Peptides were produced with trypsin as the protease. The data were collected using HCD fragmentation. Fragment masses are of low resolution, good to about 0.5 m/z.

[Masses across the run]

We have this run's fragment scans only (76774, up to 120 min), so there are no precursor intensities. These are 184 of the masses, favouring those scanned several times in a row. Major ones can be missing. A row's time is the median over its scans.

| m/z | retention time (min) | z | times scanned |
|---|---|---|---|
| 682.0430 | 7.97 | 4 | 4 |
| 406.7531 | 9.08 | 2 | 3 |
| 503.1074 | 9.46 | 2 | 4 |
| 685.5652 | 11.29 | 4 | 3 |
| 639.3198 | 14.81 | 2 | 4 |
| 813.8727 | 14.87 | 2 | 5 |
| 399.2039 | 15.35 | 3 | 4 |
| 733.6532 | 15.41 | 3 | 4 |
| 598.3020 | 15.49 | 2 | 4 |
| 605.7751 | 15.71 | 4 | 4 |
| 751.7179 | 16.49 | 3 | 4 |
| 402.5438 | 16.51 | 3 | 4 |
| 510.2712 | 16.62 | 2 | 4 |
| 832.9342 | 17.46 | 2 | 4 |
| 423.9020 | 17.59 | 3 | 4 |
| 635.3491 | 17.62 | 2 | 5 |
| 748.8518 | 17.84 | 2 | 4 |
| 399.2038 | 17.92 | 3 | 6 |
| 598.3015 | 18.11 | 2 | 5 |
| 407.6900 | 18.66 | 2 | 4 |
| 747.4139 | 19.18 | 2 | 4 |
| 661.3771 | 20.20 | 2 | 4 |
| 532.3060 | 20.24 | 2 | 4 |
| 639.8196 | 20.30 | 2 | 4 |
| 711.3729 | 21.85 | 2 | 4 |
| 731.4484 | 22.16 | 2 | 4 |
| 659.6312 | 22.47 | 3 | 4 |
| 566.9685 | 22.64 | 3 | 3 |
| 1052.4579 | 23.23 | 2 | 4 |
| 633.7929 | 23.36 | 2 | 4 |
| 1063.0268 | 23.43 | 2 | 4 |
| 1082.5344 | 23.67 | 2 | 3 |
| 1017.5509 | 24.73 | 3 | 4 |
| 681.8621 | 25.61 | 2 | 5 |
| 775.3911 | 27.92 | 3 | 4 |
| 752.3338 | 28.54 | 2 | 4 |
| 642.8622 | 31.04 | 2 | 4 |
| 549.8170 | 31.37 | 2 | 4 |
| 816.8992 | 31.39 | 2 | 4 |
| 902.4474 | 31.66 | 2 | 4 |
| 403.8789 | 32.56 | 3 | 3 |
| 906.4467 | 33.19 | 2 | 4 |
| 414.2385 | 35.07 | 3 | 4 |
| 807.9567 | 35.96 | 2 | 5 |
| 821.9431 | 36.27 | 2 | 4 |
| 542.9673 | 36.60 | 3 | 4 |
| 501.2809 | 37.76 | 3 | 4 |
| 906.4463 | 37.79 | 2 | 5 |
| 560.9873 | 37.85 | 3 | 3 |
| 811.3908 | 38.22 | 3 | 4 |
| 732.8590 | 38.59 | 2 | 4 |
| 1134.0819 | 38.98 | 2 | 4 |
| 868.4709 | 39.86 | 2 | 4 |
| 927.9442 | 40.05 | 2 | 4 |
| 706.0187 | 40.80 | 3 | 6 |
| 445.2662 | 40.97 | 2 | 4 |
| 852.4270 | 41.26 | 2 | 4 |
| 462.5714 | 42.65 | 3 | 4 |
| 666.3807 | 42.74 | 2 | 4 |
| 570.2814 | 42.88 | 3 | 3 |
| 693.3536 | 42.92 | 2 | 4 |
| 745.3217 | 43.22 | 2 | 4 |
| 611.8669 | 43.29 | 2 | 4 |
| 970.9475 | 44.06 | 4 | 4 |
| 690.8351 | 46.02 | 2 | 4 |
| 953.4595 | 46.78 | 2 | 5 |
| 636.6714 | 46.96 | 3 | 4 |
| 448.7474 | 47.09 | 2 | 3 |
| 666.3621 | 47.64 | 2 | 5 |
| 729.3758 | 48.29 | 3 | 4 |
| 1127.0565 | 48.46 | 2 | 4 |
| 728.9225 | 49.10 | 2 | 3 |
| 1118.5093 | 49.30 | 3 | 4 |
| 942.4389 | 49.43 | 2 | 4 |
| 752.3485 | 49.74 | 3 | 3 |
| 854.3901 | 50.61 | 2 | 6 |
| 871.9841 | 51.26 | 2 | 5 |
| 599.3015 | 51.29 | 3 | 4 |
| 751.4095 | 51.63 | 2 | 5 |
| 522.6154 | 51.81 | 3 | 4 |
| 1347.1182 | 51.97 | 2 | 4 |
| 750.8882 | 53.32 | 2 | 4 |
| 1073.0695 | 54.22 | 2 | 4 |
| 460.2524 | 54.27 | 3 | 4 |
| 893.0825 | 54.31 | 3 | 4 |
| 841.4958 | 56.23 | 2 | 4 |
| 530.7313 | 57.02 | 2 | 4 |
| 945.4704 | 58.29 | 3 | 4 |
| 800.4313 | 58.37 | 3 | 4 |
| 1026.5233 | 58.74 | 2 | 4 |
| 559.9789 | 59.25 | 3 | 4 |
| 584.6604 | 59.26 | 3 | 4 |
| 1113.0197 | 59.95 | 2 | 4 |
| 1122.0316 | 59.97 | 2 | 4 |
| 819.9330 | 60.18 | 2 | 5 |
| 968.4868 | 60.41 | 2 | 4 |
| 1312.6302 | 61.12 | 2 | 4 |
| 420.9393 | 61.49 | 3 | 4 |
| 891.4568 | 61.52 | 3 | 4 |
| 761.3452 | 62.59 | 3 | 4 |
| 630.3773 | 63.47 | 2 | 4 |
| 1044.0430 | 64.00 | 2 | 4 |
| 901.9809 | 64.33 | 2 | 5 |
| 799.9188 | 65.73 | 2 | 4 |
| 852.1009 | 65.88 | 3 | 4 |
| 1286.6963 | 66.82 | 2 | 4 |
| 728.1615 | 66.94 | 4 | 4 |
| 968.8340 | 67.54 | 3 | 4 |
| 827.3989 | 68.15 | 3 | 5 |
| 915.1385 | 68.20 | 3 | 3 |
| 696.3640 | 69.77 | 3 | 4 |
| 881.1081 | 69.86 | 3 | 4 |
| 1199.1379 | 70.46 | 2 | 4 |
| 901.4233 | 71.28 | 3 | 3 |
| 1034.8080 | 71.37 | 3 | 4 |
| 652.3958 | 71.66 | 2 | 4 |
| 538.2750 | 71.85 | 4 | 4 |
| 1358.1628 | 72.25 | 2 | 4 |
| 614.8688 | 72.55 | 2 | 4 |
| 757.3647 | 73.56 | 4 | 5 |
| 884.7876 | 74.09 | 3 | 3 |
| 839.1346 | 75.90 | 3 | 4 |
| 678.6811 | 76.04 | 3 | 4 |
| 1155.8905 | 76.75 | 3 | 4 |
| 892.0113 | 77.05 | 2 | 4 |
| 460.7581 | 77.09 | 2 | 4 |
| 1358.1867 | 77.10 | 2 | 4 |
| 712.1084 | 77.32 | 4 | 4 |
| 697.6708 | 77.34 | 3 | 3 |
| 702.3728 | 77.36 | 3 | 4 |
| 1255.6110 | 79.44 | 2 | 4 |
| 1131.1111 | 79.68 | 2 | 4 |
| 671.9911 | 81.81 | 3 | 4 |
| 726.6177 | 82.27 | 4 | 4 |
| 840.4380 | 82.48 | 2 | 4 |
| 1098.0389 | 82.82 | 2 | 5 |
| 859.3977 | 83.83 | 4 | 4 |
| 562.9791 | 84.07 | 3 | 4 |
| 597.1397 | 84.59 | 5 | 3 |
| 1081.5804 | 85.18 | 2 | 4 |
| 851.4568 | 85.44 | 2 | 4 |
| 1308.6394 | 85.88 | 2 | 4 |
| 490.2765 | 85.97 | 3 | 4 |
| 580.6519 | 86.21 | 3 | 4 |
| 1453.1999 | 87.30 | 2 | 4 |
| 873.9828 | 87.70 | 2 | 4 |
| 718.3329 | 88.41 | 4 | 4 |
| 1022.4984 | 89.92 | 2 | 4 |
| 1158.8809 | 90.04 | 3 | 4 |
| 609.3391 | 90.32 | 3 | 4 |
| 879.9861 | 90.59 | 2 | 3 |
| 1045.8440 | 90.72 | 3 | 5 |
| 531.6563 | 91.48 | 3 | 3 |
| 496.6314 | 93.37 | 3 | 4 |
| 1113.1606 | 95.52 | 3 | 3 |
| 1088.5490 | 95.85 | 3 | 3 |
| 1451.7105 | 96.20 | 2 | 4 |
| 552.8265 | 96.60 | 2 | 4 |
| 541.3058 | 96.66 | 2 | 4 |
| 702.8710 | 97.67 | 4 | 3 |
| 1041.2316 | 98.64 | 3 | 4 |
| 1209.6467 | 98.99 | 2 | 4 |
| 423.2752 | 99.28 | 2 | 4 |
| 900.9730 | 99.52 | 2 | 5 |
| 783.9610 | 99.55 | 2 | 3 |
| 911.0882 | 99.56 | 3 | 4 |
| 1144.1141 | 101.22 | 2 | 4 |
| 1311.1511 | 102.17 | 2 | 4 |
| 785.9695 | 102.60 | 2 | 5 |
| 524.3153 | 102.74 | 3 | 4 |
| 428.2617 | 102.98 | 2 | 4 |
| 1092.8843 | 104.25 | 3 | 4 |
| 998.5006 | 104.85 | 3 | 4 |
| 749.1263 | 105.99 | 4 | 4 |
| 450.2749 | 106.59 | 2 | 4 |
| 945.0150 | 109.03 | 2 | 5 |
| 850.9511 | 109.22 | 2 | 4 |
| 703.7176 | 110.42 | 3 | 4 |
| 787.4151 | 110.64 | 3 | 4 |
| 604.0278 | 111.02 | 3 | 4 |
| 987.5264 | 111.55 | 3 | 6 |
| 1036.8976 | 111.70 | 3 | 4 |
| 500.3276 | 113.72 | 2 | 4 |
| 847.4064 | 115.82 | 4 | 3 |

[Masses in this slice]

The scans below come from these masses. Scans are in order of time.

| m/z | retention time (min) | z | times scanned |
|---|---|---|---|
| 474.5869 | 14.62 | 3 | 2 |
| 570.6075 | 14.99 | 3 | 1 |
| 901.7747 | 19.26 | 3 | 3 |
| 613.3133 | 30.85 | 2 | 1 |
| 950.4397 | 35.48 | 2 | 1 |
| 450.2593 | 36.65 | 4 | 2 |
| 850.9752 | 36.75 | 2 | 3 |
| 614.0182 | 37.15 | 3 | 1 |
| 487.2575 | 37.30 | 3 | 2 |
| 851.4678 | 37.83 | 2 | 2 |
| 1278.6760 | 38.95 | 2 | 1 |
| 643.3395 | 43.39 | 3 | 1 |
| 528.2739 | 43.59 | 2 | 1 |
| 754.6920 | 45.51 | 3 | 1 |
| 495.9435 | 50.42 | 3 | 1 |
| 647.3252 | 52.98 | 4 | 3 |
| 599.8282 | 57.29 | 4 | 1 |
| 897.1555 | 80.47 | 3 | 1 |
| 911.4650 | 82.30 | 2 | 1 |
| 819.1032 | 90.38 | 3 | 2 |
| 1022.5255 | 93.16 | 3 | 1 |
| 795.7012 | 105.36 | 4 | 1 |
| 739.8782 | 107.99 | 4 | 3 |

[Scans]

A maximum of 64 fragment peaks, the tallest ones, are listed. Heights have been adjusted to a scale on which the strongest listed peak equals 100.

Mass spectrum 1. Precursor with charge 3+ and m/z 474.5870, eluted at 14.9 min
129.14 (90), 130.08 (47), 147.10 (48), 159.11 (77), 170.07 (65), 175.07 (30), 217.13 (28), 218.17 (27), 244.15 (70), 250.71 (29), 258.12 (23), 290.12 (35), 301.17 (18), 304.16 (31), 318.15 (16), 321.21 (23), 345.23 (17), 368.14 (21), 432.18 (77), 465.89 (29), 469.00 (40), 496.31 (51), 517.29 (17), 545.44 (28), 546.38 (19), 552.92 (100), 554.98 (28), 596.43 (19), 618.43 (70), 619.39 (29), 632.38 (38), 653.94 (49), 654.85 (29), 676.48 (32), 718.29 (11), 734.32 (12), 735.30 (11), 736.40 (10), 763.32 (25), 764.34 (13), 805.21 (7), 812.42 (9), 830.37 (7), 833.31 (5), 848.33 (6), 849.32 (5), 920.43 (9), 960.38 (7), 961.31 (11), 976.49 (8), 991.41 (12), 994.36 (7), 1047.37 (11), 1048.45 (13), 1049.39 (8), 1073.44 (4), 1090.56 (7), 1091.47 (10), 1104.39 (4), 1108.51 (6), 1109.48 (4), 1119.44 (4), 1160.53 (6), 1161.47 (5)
ID: ESTLGQAK[+43.0058]SKMAK
Match probability: 80%
Runners-up: ESTLGQAKSK[+43.0058]MAK, 10%
Positional isomers that this scan does not fully resolve.
Peak assignments, assuming the first: 147.10 [y1 +K] | 175.07 [y3^2 +MA] | 368.14 [y6^2 +K[+43.0058]SK] | 991.41 [y9 +GQA] | 496.31 [y9^2] | 1104.39 [y10 +L] | 552.92 [y10^2] | 217.13 [b2 +ES] | 318.15 [b3 +T] | 1073.44 [b10] | 129.14 [y1-H2O] | 290.12 [a3] | 469.00 [parent-H2O^3]

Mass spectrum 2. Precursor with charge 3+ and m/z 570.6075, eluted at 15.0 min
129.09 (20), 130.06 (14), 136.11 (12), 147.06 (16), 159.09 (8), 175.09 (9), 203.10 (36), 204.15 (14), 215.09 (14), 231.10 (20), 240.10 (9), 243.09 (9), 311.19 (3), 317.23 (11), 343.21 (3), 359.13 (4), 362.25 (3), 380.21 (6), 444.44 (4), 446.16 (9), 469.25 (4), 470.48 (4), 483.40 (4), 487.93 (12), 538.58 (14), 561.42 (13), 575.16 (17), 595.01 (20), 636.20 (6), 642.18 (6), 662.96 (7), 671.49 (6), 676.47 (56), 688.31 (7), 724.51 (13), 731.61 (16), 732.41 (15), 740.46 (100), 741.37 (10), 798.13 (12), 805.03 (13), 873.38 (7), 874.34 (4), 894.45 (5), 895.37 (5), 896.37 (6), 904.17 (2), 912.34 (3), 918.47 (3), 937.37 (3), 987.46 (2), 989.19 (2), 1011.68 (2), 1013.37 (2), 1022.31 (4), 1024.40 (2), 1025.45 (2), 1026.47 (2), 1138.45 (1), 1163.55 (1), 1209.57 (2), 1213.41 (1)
ID: TEQYSREQIEEAAR
Match probability: 99%
Peak assignments: 175.09 [y1 +R] | 317.23 [y3 +AA] | 159.09 [y3^2] | 446.16 [y4 +E] | 575.16 [y5 +E] | 688.31 [y6 +I] | 595.01 [y10^2] | 676.47 [y11^2 +Y] | 740.46 [y12^2 +Q] | 805.03 [y13^2 +E] | 231.10 [b2 +TE] | 359.13 [b3 +Q] | 894.45 [b7] | 1022.31 [b8 +Q] | 731.61 [y12-H2O^2] | 203.10 [a2] | 136.11 [immonium Y]

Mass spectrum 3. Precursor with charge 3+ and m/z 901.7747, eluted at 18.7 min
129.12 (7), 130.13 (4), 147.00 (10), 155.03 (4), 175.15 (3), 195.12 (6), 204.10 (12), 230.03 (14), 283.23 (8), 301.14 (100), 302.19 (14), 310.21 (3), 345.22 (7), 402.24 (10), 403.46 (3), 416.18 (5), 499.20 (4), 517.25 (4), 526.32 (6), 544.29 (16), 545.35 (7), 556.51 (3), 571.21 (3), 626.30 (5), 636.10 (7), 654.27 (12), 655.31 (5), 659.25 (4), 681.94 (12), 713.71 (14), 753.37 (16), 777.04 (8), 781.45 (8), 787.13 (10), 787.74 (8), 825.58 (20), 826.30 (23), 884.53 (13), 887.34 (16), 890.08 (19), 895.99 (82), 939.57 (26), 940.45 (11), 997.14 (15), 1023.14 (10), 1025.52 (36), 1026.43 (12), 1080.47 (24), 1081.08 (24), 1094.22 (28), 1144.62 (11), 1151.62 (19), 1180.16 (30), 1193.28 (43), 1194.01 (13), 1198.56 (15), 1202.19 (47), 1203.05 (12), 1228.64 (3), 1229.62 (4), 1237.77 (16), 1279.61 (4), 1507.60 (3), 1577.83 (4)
ID: TQDATHGNSLSHRVP[+15.9949]GSIGQNQTPGK
Match probability: 30%
Peak assignments: 147.00 [y1 +K] | 204.10 [y2 +G] | 301.14 [y3 +P] | 402.24 [y4 +T] | 997.14 [y19^2] | 1094.22 [y21^2 +HG] | 1144.62 [y22^2 +T] | 1180.16 [y23^2 +A] | 1237.77 [y24^2 +D] | 230.03 [b2 +TQ] | 345.22 [b3 +D] | 416.18 [b4 +A] | 517.25 [b5 +T] | 654.27 [b6 +H] | 1151.62 [b22^2] | 1202.19 [b23^2 +T] | 129.12 [y1-H2O] | 283.23 [y3-H2O] | 1228.64 [y24-H2O^2] | 499.20 [b5-H2O] | 1193.28 [b23-H2O^2] | 825.58 [y24^3 or b8] | 1025.52 [b10 or y20^2] | 895.99 [parent-H2O^3] | 655.31 [b6 isotope]

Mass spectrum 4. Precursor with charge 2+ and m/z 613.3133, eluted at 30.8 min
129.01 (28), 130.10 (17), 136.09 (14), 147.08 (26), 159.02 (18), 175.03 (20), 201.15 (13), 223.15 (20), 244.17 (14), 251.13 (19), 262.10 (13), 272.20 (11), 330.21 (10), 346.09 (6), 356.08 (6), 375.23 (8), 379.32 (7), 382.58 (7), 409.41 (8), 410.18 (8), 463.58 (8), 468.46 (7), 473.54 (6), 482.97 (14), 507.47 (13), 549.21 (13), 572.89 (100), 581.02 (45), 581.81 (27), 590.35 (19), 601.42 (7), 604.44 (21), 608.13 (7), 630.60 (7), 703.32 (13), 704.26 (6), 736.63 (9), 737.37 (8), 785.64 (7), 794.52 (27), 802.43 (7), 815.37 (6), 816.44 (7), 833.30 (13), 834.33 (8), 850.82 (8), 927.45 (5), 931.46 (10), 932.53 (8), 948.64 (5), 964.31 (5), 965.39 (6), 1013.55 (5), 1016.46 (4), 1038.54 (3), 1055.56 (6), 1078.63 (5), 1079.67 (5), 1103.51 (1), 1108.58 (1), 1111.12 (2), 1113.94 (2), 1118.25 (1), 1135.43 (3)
ID: M[+15.9949]M[+15.9949]DLISKIDK
Match probability: 99%
Peak assignments: 147.08 [y1 +K] | 262.10 [y2 +D] | 375.23 [y3 +I] | 590.35 [y5 +SK] | 703.32 [y6 +I] | 816.44 [y7 +L] | 931.46 [y8 +D] | 1078.63 [y9 +M[+15.9949]] | 964.31 [b8] | 129.01 [y1-H2O] | 244.17 [y2-H2O] | 833.30 [b7-H2O] | 604.44 [parent-H2O^2] | 704.26 [y6 isotope]

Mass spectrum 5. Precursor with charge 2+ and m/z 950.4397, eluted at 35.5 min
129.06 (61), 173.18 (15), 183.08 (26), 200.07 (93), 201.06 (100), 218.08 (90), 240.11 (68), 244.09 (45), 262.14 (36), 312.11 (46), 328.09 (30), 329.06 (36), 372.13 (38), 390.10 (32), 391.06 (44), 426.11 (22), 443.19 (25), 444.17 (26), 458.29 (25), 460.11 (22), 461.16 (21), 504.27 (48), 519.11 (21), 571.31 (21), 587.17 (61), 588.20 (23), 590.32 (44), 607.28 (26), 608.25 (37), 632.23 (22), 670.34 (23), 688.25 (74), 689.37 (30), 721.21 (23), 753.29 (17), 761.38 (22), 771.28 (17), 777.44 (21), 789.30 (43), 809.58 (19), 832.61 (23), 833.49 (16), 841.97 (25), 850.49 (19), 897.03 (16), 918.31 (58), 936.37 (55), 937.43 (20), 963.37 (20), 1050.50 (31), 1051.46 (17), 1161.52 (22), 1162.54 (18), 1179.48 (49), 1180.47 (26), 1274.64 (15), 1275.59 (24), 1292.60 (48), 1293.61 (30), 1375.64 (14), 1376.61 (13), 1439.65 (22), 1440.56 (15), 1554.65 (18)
ID: VTEKETTFNELM[+15.9949]N[+0.9840]QQA
Match probability: 70%
Runners-up: VTEKETTFNELM[+15.9949]NQ[+0.9840]QA, 30%
Positional isomers that this scan does not fully resolve.
Peak assignments, assuming the first: 218.08 [y2 +QA] | 461.16 [y4 +N[+0.9840]Q] | 608.25 [y5 +M[+15.9949]] | 721.21 [y6 +L] | 201.06 [b2 +VT] | 458.29 [b4 +EK] | 587.17 [b5 +E] | 688.25 [b6 +T] | 789.30 [b7 +T] | 936.37 [b8 +F] | 1050.50 [b9 +N] | 1179.48 [b10 +E] | 590.32 [b10^2] | 1292.60 [b11 +L] | 1439.65 [b12 +M[+15.9949]] | 1554.65 [b13 +N[+0.9840]] | 200.07 [y2-H2O] | 328.09 [y3-H2O] | 329.06 [y3-NH3] | 443.19 [y4-H2O] | 444.17 [y4-NH3] | 183.08 [b2-H2O] | 312.11 [b3-H2O] | 670.34 [b6-H2O] | 771.28 [b7-H2O] | 1161.52 [b10-H2O] | 1274.64 [b11-H2O] | 1275.59 [b11-NH3] | 173.18 [a2] | 761.38 [a7] | 850.49 [y14^2 or y7] | 588.20 [b5 isotope] | 689.37 [b6 isotope] | 937.43 [b8 isotope] | 1051.46 [b9 isotope] | 1162.54 [b10-H2O isotope] | 1180.47 [b10 isotope] | 1293.61 [b11 isotope] | 1440.56 [b12 isotope]

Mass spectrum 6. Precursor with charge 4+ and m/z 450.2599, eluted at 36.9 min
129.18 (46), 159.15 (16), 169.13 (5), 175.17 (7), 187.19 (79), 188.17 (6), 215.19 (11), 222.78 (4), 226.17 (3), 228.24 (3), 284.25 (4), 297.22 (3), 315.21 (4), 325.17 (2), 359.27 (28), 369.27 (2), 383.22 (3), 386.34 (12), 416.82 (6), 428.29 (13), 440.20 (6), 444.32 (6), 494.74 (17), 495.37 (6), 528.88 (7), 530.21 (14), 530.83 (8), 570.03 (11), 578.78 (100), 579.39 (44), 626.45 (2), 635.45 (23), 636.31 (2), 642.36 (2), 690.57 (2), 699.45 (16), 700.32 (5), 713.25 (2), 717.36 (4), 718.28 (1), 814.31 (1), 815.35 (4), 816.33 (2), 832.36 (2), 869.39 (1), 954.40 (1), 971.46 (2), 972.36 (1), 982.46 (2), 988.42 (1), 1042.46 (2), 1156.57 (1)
ID: TLSVKIPAGVDTGDRIR
Match probability: 99%
Peak assignments: 175.17 [y1 +R] | 444.32 [y3 +RI] | 222.78 [y3^2] | 717.36 [y6 +TGD] | 359.27 [y6^2] | 416.82 [y7^2 +D] | 494.74 [y9^2 +GV] | 530.21 [y10^2 +A] | 1156.57 [y11 +P] | 578.78 [y11^2] | 386.34 [y11^3] | 635.45 [y12^2 +I] | 528.88 [y15^3 +SVK] | 215.19 [b2 +TL] | 642.36 [b6] | 815.35 [y7-NH3] | 570.03 [y11-H2O^2] | 626.45 [y12-H2O^2] | 284.25 [b3-H2O] | 383.22 [b4-H2O] | 187.19 [a2] | 699.45 [y13^2 or y6-H2O] | 718.28 [y6 isotope] | 816.33 [y7-NH3 isotope]

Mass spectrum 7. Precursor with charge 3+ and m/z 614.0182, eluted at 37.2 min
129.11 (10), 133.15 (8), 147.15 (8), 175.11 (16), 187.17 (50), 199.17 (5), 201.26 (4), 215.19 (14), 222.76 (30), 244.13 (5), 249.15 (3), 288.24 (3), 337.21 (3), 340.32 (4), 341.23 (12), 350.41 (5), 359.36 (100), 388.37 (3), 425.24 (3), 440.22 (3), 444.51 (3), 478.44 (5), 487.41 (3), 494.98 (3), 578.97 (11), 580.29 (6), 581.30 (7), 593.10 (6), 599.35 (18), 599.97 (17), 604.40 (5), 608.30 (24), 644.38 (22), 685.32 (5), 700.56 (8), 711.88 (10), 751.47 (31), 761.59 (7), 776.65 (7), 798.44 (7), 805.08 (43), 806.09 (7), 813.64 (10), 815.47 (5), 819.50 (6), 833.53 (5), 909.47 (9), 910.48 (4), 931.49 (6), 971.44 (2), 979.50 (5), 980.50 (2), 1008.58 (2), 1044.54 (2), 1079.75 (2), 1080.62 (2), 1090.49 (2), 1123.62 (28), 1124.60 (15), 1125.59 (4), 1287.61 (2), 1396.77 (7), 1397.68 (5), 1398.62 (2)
ID: unidentified

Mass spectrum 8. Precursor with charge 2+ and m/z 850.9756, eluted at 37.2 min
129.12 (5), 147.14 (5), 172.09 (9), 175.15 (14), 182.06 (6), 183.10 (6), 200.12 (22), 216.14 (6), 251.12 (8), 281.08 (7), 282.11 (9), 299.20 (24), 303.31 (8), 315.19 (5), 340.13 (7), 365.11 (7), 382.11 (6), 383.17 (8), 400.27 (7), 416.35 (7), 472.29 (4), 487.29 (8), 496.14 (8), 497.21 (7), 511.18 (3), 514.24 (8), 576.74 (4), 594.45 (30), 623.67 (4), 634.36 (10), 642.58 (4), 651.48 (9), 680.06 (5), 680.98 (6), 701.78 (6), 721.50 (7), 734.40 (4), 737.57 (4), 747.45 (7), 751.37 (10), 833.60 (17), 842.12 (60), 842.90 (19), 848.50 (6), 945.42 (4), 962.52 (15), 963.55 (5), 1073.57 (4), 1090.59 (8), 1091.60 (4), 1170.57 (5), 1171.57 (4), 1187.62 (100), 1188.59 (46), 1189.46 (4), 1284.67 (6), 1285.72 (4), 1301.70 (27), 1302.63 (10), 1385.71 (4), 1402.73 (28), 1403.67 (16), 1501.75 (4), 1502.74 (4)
ID: QAVTNPQNTLFAIKR
Match probability: 99%
Peak assignments: 175.15 [y1 +R] | 303.31 [y2 +K] | 416.35 [y3 +I] | 487.29 [y4 +A] | 634.36 [y5 +F] | 747.45 [y6 +L] | 848.50 [y7 +T] | 962.52 [y8 +N] | 1090.59 [y9 +Q] | 1187.62 [y10 +P] | 594.45 [y10^2] | 1301.70 [y11 +N] | 651.48 [y11^2] | 1402.73 [y12 +T] | 701.78 [y12^2] | 1501.75 [y13 +V] | 751.37 [y13^2] | 200.12 [b2 +QA] | 299.20 [b3 +V] | 400.27 [b4 +T] | 514.24 [b5 +N] | 1073.57 [y9-NH3] | 1170.57 [y10-NH3] | 1284.67 [y11-NH3] | 1385.71 [y12-NH3] | 182.06 [b2-H2O] | 281.08 [b3-H2O] | 282.11 [b3-NH3] | 382.11 [b4-H2O] | 383.17 [b4-NH3] | 496.14 [b5-H2O] | 172.09 [a2] | 842.12 [parent-H2O^2] | 963.55 [y8 isotope] | 1091.60 [y9 isotope] | 1171.57 [y10-NH3 isotope] | 1188.59 [y10 isotope] | 1302.63 [y11 isotope] | 1403.67 [y12 isotope] | 1502.74 [y13 isotope]

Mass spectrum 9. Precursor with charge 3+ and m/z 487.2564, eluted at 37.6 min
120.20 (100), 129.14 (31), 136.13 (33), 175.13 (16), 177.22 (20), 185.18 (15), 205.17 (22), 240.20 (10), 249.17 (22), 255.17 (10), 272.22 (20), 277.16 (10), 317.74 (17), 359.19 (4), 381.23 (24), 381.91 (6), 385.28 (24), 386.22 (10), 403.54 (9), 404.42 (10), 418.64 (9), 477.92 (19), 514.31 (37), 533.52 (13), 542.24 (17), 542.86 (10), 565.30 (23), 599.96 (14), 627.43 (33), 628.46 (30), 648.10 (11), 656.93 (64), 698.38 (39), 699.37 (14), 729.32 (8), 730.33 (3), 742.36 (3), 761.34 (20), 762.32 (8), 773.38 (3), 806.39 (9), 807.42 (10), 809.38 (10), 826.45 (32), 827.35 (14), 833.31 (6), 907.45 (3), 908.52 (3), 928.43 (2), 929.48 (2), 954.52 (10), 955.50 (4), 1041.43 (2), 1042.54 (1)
ID: FGGN[+0.9840]EKQALELPR
Match probability: 85%
Runners-up: FGGNEKQ[+0.9840]ALELPR, 15%
Positional isomers that this scan does not fully resolve.
Peak assignments, assuming the first: 175.13 [y1 +R] | 272.22 [y2 +P] | 385.28 [y3 +L] | 514.31 [y4 +E] | 627.43 [y5 +L] | 698.38 [y6 +A] | 826.45 [y7 +Q] | 954.52 [y8 +K] | 477.92 [y8^2] | 542.24 [y9^2 +E] | 599.96 [y10^2 +N[+0.9840]] | 656.93 [y12^2 +GG] | 205.17 [b2 +FG] | 317.74 [b6^2] | 381.91 [b7^2 +Q] | 833.31 [b8 +A] | 255.17 [y2-NH3] | 533.52 [y9-H2O^2] | 648.10 [y12-H2O^2] | 359.19 [b4-H2O] | 928.43 [b9-H2O] | 177.22 [a2] | 120.20 [immonium F] | 699.37 [y6 isotope] | 827.35 [y7 isotope] | 955.50 [y8 isotope]

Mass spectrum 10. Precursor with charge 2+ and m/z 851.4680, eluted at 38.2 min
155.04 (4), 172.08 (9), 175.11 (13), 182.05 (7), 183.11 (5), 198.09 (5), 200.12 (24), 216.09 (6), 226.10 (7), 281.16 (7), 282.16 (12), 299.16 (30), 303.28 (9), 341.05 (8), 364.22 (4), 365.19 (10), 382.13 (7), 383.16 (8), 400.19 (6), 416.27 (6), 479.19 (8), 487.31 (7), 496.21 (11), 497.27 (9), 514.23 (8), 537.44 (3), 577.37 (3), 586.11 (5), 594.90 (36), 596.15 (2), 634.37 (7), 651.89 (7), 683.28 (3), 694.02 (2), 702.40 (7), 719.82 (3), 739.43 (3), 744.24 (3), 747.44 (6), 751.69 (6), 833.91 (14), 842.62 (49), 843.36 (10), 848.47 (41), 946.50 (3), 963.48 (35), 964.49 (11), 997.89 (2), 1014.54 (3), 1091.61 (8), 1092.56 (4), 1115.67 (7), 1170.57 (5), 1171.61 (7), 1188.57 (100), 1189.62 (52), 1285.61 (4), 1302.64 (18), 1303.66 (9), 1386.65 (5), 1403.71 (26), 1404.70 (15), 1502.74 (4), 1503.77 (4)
Against scan 8, this peptide measures about 0.98 Da heavier. The peaks in common include scan 8's y2, y3, y4, y5, y6, y7, y10^2 and y11^2.
ID: QAVTNPQN[+0.9840]TLFAIKR
Match probability: 99%
Peak assignments: 175.11 [y1 +R] | 303.28 [y2 +K] | 416.27 [y3 +I] | 487.31 [y4 +A] | 634.37 [y5 +F] | 747.44 [y6 +L] | 848.47 [y7 +T] | 963.48 [y8 +N[+0.9840]] | 1091.61 [y9 +Q] | 1188.57 [y10 +P] | 594.90 [y10^2] | 1302.64 [y11 +N] | 651.89 [y11^2] | 1403.71 [y12 +T] | 702.40 [y12^2] | 1502.74 [y13 +V] | 200.12 [b2 +QA] | 299.16 [b3 +V] | 400.19 [b4 +T] | 514.23 [b5 +N] | 739.43 [b7 +PQ] | 946.50 [y8-NH3] | 1170.57 [y10-H2O] | 1171.61 [y10-NH3] | 1285.61 [y11-NH3] | 1386.65 [y12-NH3] | 182.05 [b2-H2O] | 281.16 [b3-H2O] | 282.16 [b3-NH3] | 382.13 [b4-H2O] | 383.16 [b4-NH3] | 496.21 [b5-H2O] | 172.08 [a2] | 842.62 [parent-H2O^2] | 843.36 [parent-NH3^2] | 964.49 [y8 isotope] | 1092.56 [y9 isotope] | 1189.62 [y10 isotope] | 1303.66 [y11 isotope] | 1404.70 [y12 isotope] | 1503.77 [y13 isotope]

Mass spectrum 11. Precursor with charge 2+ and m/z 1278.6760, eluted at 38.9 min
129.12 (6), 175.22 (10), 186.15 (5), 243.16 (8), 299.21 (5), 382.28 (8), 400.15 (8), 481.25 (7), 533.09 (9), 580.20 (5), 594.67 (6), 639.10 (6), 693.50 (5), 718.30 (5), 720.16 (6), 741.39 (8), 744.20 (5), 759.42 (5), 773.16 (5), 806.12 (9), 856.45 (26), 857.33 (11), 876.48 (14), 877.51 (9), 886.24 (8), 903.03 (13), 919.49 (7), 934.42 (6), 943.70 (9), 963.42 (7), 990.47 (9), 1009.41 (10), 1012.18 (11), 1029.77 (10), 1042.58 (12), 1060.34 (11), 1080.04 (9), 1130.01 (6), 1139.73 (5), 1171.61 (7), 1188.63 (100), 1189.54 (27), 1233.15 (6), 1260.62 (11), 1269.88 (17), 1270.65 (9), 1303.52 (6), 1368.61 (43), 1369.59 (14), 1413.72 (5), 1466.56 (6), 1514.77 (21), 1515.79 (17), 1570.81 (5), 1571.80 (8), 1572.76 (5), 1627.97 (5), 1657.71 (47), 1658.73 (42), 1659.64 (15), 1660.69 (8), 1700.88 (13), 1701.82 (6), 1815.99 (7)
ID: ANITVNKN[+0.9840]SVPNDPKSPFVTSGIR
Match probability: 98%
Peak assignments: 175.22 [y1 +R] | 533.09 [y5] | 876.48 [y8 +PFV] | 963.42 [y9 +S] | 1188.63 [y11 +PK] | 1514.77 [y14 +PND] | 1700.88 [y16 +SV] | 1815.99 [y17 +N[+0.9840]] | 1029.77 [y19^2 +NK] | 186.15 [b2 +AN] | 299.21 [b3 +I] | 400.15 [b4 +T] | 741.39 [b7 +VNK] | 856.45 [b8 +N[+0.9840]] | 1042.58 [b10 +SV] | 1139.73 [b11 +P] | 1368.61 [b13 +ND] | 1171.61 [y11-NH3] | 382.28 [b4-H2O] | 481.25 [b5-H2O] | 1269.88 [parent-H2O^2] | 857.33 [b8 isotope] | 877.51 [y8 isotope] | 1189.54 [y11 isotope] | 1369.59 [b13 isotope] | 1515.79 [y14 isotope] | 1701.82 [y16 isotope]

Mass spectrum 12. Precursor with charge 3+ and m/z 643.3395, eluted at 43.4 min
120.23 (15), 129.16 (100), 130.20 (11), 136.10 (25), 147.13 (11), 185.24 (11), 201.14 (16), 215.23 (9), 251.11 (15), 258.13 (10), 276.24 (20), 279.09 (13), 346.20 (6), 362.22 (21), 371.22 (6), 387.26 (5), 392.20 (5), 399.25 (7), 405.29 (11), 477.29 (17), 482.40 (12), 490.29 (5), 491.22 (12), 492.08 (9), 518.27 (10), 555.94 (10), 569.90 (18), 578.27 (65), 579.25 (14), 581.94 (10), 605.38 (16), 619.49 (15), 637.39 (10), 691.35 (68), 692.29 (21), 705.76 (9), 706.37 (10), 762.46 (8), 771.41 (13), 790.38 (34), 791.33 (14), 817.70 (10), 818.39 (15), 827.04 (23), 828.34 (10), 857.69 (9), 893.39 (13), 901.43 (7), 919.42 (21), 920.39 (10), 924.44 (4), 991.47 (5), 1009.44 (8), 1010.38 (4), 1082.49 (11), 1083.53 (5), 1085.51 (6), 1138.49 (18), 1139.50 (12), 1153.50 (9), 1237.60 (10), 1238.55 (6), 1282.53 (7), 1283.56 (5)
ID: FKEIKEAYEVLTDSQK
Match probability: 99%
Peak assignments: 147.13 [y1 +K] | 362.22 [y3 +SQ] | 477.29 [y4 +D] | 578.27 [y5 +T] | 691.35 [y6 +L] | 346.20 [y6^2] | 790.38 [y7 +V] | 919.42 [y8 +E] | 1082.49 [y9 +Y] | 1153.50 [y10 +A] | 1282.53 [y11 +E] | 705.76 [y12^2 +K] | 762.46 [y13^2 +I] | 827.04 [y14^2 +E] | 276.24 [b2 +FK] | 405.29 [b3 +E] | 518.27 [b4 +I] | 1009.44 [b8] | 1138.49 [b9 +E] | 569.90 [b9^2] | 1237.60 [b10 +V] | 619.49 [b10^2] | 129.16 [y1-H2O] | 901.43 [y8-H2O] | 387.26 [b3-H2O] | 991.47 [b8-H2O] | 490.29 [a4] | 258.13 [b2-H2O or y2-NH3] | 637.39 [parent-H2O^3] | 136.10 [immonium Y] | 579.25 [y5 isotope] | 692.29 [y6 isotope] | 791.33 [y7 isotope] | 920.39 [y8 isotope] | 1010.38 [b8 isotope] | 1083.53 [y9 isotope] | 1139.50 [b9 isotope] | 1238.55 [b10 isotope] | 1283.56 [y11 isotope]

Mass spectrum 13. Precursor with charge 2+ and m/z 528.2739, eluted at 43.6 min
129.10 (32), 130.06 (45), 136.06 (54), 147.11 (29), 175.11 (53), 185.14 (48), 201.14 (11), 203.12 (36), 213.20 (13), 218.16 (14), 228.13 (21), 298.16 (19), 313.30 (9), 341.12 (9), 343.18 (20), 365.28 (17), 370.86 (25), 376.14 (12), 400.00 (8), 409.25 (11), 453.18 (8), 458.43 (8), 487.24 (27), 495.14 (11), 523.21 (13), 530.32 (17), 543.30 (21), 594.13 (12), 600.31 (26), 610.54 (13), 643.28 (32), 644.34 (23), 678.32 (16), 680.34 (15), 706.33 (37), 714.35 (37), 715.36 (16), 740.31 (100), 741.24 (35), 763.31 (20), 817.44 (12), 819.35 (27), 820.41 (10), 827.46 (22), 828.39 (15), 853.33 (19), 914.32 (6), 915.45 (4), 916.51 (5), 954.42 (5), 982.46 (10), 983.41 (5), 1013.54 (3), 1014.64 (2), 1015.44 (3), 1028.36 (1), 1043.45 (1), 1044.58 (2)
ID: TTIPDYFAK
Match probability: 99%
Peak assignments: 147.11 [y1 +K] | 218.16 [y2 +A] | 365.28 [y3 +F] | 643.28 [y5 +DY] | 740.31 [y6 +P] | 370.86 [y6^2] | 853.33 [y7 +I] | 954.42 [y8 +T] | 203.12 [b2 +TT] | 129.10 [y1-H2O] | 130.06 [y1-NH3] | 201.14 [y2-NH3] | 313.30 [y5-H2O^2] | 185.14 [b2-H2O] | 298.16 [b3-H2O] | 175.11 [a2] | 136.06 [immonium Y] | 741.24 [y6 isotope]

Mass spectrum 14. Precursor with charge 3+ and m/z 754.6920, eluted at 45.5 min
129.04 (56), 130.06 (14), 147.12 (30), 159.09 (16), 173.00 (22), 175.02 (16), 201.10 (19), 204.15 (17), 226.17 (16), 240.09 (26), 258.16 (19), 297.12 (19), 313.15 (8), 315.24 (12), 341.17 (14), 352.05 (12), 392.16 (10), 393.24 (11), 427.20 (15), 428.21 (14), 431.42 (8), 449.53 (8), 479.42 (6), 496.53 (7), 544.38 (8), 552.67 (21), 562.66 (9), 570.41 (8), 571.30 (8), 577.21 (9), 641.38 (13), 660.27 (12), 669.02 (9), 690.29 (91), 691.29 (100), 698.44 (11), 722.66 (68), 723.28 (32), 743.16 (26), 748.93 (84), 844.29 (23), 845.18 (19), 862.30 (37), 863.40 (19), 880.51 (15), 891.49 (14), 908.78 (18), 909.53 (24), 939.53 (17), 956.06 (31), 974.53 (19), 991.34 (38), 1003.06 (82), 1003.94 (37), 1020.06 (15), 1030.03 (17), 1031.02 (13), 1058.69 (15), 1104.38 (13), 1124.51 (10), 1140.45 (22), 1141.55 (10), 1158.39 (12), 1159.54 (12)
ID: EQGMEGARDLALEMANRGEGK
Match probability: 99%
Peak assignments: 147.12 [y1 +K] | 204.15 [y2 +G] | 660.27 [y6] | 862.30 [y8 +MA] | 991.34 [y9 +E] | 496.53 [y9^2] | 1104.38 [y10 +L] | 552.67 [y10^2] | 1003.06 [y19^2] | 258.16 [b2 +EQ] | 1158.39 [b11] | 1030.03 [b19^2] | 1058.69 [b20^2 +G] | 129.04 [y1-H2O] | 240.09 [b2-H2O] | 297.12 [b3-H2O] | 315.24 [b3 or y3-H2O] | 844.29 [y16^2 or y8-H2O] | 748.93 [parent-H2O^3] | 863.40 [y8 isotope]

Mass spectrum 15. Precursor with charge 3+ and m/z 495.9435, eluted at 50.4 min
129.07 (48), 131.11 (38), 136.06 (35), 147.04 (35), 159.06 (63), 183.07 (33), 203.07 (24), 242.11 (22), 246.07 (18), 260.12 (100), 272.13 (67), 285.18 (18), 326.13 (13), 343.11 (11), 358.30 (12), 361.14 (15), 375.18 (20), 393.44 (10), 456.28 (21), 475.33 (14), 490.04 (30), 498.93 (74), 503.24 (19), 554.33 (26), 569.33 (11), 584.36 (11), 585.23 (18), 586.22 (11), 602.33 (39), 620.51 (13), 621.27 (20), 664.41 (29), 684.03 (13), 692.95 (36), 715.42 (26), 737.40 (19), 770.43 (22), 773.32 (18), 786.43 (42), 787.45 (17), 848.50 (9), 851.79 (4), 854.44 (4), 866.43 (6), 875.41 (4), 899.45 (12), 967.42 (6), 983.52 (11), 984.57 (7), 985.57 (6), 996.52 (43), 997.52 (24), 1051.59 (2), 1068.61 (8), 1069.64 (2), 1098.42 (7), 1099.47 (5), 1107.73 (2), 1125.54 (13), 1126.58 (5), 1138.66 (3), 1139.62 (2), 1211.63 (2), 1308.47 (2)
ID: TGSDEPLALVKDLK
Match probability: 99%
Peak assignments: 147.04 [y1 +K] | 260.12 [y2 +L] | 375.18 [y3 +D] | 503.24 [y4 +K] | 602.33 [y5 +V] | 715.42 [y6 +L] | 358.30 [y6^2] | 786.43 [y7 +A] | 899.45 [y8 +L] | 996.52 [y9 +P] | 498.93 [y9^2] | 1125.54 [y10 +E] | 621.27 [y11^2 +D] | 664.41 [y12^2 +S] | 692.95 [y13^2 +G] | 159.06 [b2 +TG] | 246.07 [b3 +S] | 361.14 [b4 +D] | 983.52 [b10] | 129.07 [y1-H2O] | 242.11 [y2-H2O] | 584.36 [y5-H2O] | 585.23 [y5-NH3] | 1107.73 [y10-H2O] | 554.33 [y10-H2O^2] | 684.03 [y13-H2O^2] | 343.11 [b4-H2O] | 866.43 [b9-H2O] | 131.11 [a2] | 787.45 [y7 isotope] | 984.57 [b10 isotope] | 997.52 [y9 isotope] | 1126.58 [y10 isotope]

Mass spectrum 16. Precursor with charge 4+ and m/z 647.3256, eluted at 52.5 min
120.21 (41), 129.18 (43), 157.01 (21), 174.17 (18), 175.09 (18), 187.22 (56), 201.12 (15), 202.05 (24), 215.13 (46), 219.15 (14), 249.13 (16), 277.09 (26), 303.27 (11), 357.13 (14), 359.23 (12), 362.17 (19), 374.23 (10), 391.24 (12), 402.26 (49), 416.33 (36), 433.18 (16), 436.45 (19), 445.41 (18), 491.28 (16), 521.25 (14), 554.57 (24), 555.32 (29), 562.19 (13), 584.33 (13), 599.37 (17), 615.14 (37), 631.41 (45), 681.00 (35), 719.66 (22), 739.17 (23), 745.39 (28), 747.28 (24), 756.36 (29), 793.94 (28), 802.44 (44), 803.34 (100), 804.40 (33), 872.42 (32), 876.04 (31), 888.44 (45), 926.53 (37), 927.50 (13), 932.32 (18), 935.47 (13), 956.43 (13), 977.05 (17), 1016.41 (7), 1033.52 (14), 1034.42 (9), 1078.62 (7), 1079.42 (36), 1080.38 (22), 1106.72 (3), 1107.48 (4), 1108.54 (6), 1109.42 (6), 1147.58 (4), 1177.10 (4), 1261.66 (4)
ID: NSTAM[+15.9949]LTTFNEVNMKPIM[+15.9949]DLRK
Match probability: 75%
Runners-up: NSTAM[+15.9949]LTTFNEVNM[+15.9949]KPIMDLRK, 20%
Positional isomers that this scan does not fully resolve.
Peak assignments, assuming the first: 303.27 [y2 +RK] | 416.33 [y3 +L] | 888.44 [y7] | 1016.41 [y8 +K] | 1147.58 [y9 +M] | 1261.66 [y10 +N] | 631.41 [y10^2] | 681.00 [y11^2 +V] | 745.39 [y12^2 +E] | 802.44 [y13^2 +N] | 876.04 [y14^2 +F] | 584.33 [y14^3] | 926.53 [y15^2 +T] | 977.05 [y16^2 +T] | 1033.52 [y17^2 +L] | 1107.48 [y18^2 +M[+15.9949]] | 202.05 [b2 +NS] | 374.23 [b4 +TA] | 521.25 [b5 +M[+15.9949]] | 129.18 [y1-H2O] | 357.13 [b4-NH3] | 1079.42 [b10-H2O] | 174.17 [a2] | 120.21 [immonium F] | 1080.38 [b10-H2O isotope]

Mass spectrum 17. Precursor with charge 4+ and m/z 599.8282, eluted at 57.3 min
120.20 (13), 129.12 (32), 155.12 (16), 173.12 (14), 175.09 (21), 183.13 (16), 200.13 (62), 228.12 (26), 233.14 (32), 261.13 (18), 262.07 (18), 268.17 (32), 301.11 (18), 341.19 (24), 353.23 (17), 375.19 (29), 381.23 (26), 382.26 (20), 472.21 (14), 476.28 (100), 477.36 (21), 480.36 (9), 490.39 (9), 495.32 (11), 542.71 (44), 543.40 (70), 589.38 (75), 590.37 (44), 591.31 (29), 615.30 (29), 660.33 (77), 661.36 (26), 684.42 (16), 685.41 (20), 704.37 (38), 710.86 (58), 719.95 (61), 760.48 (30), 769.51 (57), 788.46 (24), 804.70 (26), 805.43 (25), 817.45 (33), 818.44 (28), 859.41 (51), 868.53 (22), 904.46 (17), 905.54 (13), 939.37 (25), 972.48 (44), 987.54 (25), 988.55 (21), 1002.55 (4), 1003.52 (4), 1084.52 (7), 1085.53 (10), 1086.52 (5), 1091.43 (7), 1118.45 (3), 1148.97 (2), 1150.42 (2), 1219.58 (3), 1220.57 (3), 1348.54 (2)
ID: LFKEPGVQHTAETVAQALTISR
Match probability: 99%
Peak assignments: 175.09 [y1 +R] | 262.07 [y2 +S] | 375.19 [y3 +I] | 476.28 [y4 +T] | 589.38 [y5 +L] | 660.33 [y6 +A] | 788.46 [y7 +Q] | 859.41 [y8 +A] | 542.71 [y15^3] | 261.13 [b2 +LF] | 615.30 [b5 +KEP] | 719.95 [b13^2] | 769.51 [b14^2 +V] | 904.46 [b17^2 +AQA] | 710.86 [b13-H2O^2] | 760.48 [b14-H2O^2] | 1002.55 [b19-H2O^2] | 233.14 [a2] | 477.36 [y4 isotope] | 661.36 [y6 isotope]

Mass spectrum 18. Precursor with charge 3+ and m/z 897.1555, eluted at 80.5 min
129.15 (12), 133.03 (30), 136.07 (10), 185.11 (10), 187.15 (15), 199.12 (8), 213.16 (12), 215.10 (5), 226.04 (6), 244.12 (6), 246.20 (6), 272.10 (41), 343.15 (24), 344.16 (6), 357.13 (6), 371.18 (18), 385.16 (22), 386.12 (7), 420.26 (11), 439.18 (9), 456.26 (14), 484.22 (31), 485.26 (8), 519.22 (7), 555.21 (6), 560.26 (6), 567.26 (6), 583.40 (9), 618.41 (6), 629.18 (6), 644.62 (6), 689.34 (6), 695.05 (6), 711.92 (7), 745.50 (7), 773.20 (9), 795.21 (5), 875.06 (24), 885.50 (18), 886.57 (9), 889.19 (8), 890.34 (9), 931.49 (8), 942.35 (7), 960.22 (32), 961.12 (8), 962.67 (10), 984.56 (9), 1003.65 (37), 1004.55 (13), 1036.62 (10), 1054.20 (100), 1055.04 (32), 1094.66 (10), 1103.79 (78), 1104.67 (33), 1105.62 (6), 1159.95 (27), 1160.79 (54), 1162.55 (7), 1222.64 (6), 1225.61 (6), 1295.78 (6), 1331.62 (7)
ID: VGDVLVTSGLGGRFPEGYPVAVVSSVK
Match probability: 99%
Peak assignments: 246.20 [y2 +VK] | 420.26 [y4 +SS] | 519.22 [y5 +V] | 618.41 [y6 +V] | 689.34 [y7 +A] | 885.50 [y9 +PV] | 1331.62 [y13] | 875.06 [y17^2] | 931.49 [y18^2 +L] | 960.22 [y19^2 +G] | 1003.65 [y20^2 +S] | 1054.20 [y21^2 +T] | 1103.79 [y22^2 +V] | 1159.95 [y23^2 +L] | 1295.78 [y26^2 +GDV] | 272.10 [b3 +VGD] | 371.18 [b4 +V] | 484.22 [b5 +L] | 583.40 [b6 +V] | 1036.62 [b21^2] | 1222.64 [b25^2] | 1094.66 [y22-H2O^2] | 244.12 [a3] | 343.15 [a4] | 456.26 [a5] | 129.15 [a2 or y1-H2O] | 136.07 [immonium Y] | 485.26 [b5 isotope] | 886.57 [y9 isotope]

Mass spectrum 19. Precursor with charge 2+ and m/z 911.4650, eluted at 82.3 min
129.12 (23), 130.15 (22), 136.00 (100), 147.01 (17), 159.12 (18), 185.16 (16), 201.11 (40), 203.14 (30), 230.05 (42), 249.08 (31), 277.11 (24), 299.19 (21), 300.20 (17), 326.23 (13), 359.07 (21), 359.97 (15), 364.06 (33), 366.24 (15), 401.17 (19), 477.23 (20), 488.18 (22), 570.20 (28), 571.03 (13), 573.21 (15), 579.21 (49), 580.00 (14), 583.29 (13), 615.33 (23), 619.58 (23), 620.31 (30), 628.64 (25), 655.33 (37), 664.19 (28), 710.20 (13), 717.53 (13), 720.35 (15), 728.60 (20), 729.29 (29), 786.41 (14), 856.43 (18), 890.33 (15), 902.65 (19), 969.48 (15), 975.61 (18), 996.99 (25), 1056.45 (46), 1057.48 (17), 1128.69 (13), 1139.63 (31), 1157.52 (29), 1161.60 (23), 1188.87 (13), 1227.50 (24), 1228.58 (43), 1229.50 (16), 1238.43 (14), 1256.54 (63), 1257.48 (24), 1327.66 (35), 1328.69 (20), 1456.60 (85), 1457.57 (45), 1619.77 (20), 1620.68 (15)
ID: TQEELGRIETVAEYLA
Match probability: 99%
Peak assignments: 203.14 [y2 +LA] | 366.24 [y3 +Y] | 230.05 [b2 +TQ] | 359.07 [b3 +E] | 488.18 [b4 +E] | 1056.45 [b9] | 1157.52 [b10 +T] | 579.21 [b10^2] | 1256.54 [b11 +V] | 1327.66 [b12 +A] | 1456.60 [b13 +E] | 1619.77 [b14 +Y] | 185.16 [y2-H2O] | 477.23 [y4-H2O] | 573.21 [a5] | 786.41 [a7] | 583.29 [b5-H2O or y10^2] | 902.65 [parent-H2O^2] | 136.00 [immonium Y] | 1057.48 [b9 isotope] | 1257.48 [b11 isotope] | 1328.69 [b12 isotope] | 1457.57 [b13 isotope] | 1620.68 [b14 isotope]

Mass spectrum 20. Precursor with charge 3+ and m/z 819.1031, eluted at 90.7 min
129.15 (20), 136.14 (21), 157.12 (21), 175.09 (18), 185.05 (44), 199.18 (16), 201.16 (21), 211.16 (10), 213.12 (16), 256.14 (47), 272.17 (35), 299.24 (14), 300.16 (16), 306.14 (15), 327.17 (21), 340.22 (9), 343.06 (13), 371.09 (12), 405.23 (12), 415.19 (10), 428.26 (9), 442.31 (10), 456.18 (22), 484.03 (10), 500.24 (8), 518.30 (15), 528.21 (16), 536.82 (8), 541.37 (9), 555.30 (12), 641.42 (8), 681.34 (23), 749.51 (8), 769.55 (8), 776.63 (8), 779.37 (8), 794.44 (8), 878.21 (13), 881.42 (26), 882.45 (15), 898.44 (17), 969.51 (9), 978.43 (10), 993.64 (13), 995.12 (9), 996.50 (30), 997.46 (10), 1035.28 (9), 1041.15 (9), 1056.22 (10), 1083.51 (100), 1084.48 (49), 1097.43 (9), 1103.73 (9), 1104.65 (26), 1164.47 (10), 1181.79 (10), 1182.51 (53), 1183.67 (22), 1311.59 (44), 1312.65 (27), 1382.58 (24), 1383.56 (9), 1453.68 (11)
ID: no peptide assigned

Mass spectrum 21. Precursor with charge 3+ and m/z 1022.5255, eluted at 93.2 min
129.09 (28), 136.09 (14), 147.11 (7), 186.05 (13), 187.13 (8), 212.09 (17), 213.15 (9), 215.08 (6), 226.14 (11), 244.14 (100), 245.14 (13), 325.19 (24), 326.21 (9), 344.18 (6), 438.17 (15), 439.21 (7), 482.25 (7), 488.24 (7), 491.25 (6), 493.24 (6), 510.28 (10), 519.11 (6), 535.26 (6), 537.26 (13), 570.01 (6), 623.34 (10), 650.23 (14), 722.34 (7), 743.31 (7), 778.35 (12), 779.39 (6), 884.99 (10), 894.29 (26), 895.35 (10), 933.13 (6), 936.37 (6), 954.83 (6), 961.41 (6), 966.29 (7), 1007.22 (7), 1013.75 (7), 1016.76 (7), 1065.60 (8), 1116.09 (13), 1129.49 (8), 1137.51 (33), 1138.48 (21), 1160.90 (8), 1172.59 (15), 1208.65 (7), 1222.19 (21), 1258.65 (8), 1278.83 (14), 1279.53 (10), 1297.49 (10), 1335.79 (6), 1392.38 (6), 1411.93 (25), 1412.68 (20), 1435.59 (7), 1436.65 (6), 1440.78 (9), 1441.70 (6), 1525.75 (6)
ID: GKPNIIVLTMDDLGYGQLPFDKGSFDPK
Match probability: 99%
Peak assignments: 147.11 [y1 +K] | 244.14 [y2 +P] | 650.23 [y6] | 778.35 [y7 +K] | 1137.51 [y10 +PFD] | 1435.59 [y13 +GQL] | 884.99 [y16^2 +LGY] | 1065.60 [y19^2 +MDD] | 1116.09 [y20^2 +T] | 1172.59 [y21^2 +L] | 1222.19 [y22^2 +V] | 1278.83 [y23^2 +I] | 1392.38 [y25^2 +NI] | 1440.78 [y26^2 +P] | 186.05 [b2 +GK] | 510.28 [b5 +PNI] | 623.34 [b6 +I] | 722.34 [b7 +V] | 1297.49 [b12] | 1013.75 [b19^2] | 1208.65 [b22^2 +FDK] | 1411.93 [b26^2] | 129.09 [y1-H2O] | 226.14 [y2-H2O] | 488.24 [y4-H2O] | 493.24 [b5-NH3] | 1279.53 [b12-H2O] | 482.25 [a5] | 136.09 [immonium Y] | 779.39 [y7 isotope] | 1138.48 [y10 isotope] | 1436.65 [y13 isotope]

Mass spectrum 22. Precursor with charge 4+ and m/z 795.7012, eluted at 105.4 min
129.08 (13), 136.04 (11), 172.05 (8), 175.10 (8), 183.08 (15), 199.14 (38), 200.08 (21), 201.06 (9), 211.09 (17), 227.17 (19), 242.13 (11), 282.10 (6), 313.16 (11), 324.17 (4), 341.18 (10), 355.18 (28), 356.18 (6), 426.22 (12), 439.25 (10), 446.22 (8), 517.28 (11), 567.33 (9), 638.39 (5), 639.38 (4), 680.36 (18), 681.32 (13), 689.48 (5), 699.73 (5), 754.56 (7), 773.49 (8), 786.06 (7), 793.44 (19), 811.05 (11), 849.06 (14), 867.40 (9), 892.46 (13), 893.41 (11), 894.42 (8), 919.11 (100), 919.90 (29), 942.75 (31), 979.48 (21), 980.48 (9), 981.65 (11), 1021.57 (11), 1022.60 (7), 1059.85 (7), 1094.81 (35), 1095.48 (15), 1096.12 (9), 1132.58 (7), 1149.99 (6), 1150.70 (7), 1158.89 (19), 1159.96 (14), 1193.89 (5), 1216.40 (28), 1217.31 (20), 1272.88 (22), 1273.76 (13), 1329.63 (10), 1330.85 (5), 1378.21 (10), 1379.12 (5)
ID: LLQAPLIDQPLELRDKAMLEVLYATGLR
Match probability: 99%
Peak assignments: 175.10 [y1 +R] | 446.22 [y4 +TGL] | 517.28 [y5 +A] | 680.36 [y6 +Y] | 793.44 [y7 +L] | 892.46 [y8 +V] | 1021.57 [y9 +E] | 1094.81 [y19^2] | 1158.89 [y20^2 +Q] | 1216.40 [y21^2 +D] | 811.05 [y21^3] | 1272.88 [y22^2 +I] | 849.06 [y22^3] | 1329.63 [y23^2 +L] | 1378.21 [y24^2 +P] | 919.11 [y24^3] | 942.75 [y25^3 +A] | 227.17 [b2 +LL] | 355.18 [b3 +Q] | 426.22 [b4 +A] | 199.14 [a2] | 136.04 [immonium Y] | 356.18 [b3 isotope] | 1022.60 [y9 isotope]

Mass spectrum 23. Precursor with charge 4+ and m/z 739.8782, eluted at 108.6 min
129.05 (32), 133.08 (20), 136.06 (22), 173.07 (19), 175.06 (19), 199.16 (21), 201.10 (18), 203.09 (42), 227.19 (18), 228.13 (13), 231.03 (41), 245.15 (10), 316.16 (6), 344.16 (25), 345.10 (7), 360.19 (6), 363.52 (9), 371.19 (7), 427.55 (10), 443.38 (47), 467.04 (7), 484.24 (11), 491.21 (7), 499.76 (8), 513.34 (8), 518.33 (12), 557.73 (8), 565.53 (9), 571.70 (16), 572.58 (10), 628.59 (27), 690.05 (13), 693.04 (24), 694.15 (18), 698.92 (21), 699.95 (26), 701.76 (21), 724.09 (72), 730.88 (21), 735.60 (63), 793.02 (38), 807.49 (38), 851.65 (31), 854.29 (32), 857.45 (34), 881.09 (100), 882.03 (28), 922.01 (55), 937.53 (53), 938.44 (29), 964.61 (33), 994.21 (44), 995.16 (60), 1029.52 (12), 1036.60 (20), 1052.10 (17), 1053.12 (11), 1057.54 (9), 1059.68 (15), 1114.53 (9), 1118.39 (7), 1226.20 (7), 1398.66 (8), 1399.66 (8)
ID: no peptide assigned

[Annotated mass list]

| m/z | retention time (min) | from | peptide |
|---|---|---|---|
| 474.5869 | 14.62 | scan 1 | ESTLGQAK[+43.0058]SKMAK (site uncertain) |
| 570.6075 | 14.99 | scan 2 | TEQYSREQIEEAAR |
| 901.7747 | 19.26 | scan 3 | TQDATHGNSLSHRVP[+15.9949]GSIGQNQTPGK (only a guess) |
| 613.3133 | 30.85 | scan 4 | M[+15.9949]M[+15.9949]DLISKIDK |
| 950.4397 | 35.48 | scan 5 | VTEKETTFNELM[+15.9949]N[+0.9840]QQA (site uncertain) |
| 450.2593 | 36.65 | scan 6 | TLSVKIPAGVDTGDRIR |
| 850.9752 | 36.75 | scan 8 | QAVTNPQNTLFAIKR |
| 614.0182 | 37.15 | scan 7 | not assigned |
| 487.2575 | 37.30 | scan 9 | FGGN[+0.9840]EKQALELPR (site uncertain) |
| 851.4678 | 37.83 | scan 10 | QAVTNPQN[+0.9840]TLFAIKR |
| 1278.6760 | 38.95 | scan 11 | ANITVNKN[+0.9840]SVPNDPKSPFVTSGIR |
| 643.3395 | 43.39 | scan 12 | FKEIKEAYEVLTDSQK |
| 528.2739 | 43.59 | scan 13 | TTIPDYFAK |
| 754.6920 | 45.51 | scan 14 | EQGMEGARDLALEMANRGEGK |
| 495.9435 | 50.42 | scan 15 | TGSDEPLALVKDLK |
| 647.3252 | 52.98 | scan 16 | NSTAM[+15.9949]LTTFNEVNMKPIM[+15.9949]DLRK (site uncertain) |
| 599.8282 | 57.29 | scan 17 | LFKEPGVQHTAETVAQALTISR |
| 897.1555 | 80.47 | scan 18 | VGDVLVTSGLGGRFPEGYPVAVVSSVK |
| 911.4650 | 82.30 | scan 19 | TQEELGRIETVAEYLA |
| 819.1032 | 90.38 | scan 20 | not assigned |
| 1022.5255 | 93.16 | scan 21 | GKPNIIVLTMDDLGYGQLPFDKGSFDPK |
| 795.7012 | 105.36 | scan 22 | LLQAPLIDQPLELRDKAMLEVLYATGLR |
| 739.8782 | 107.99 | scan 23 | not assigned |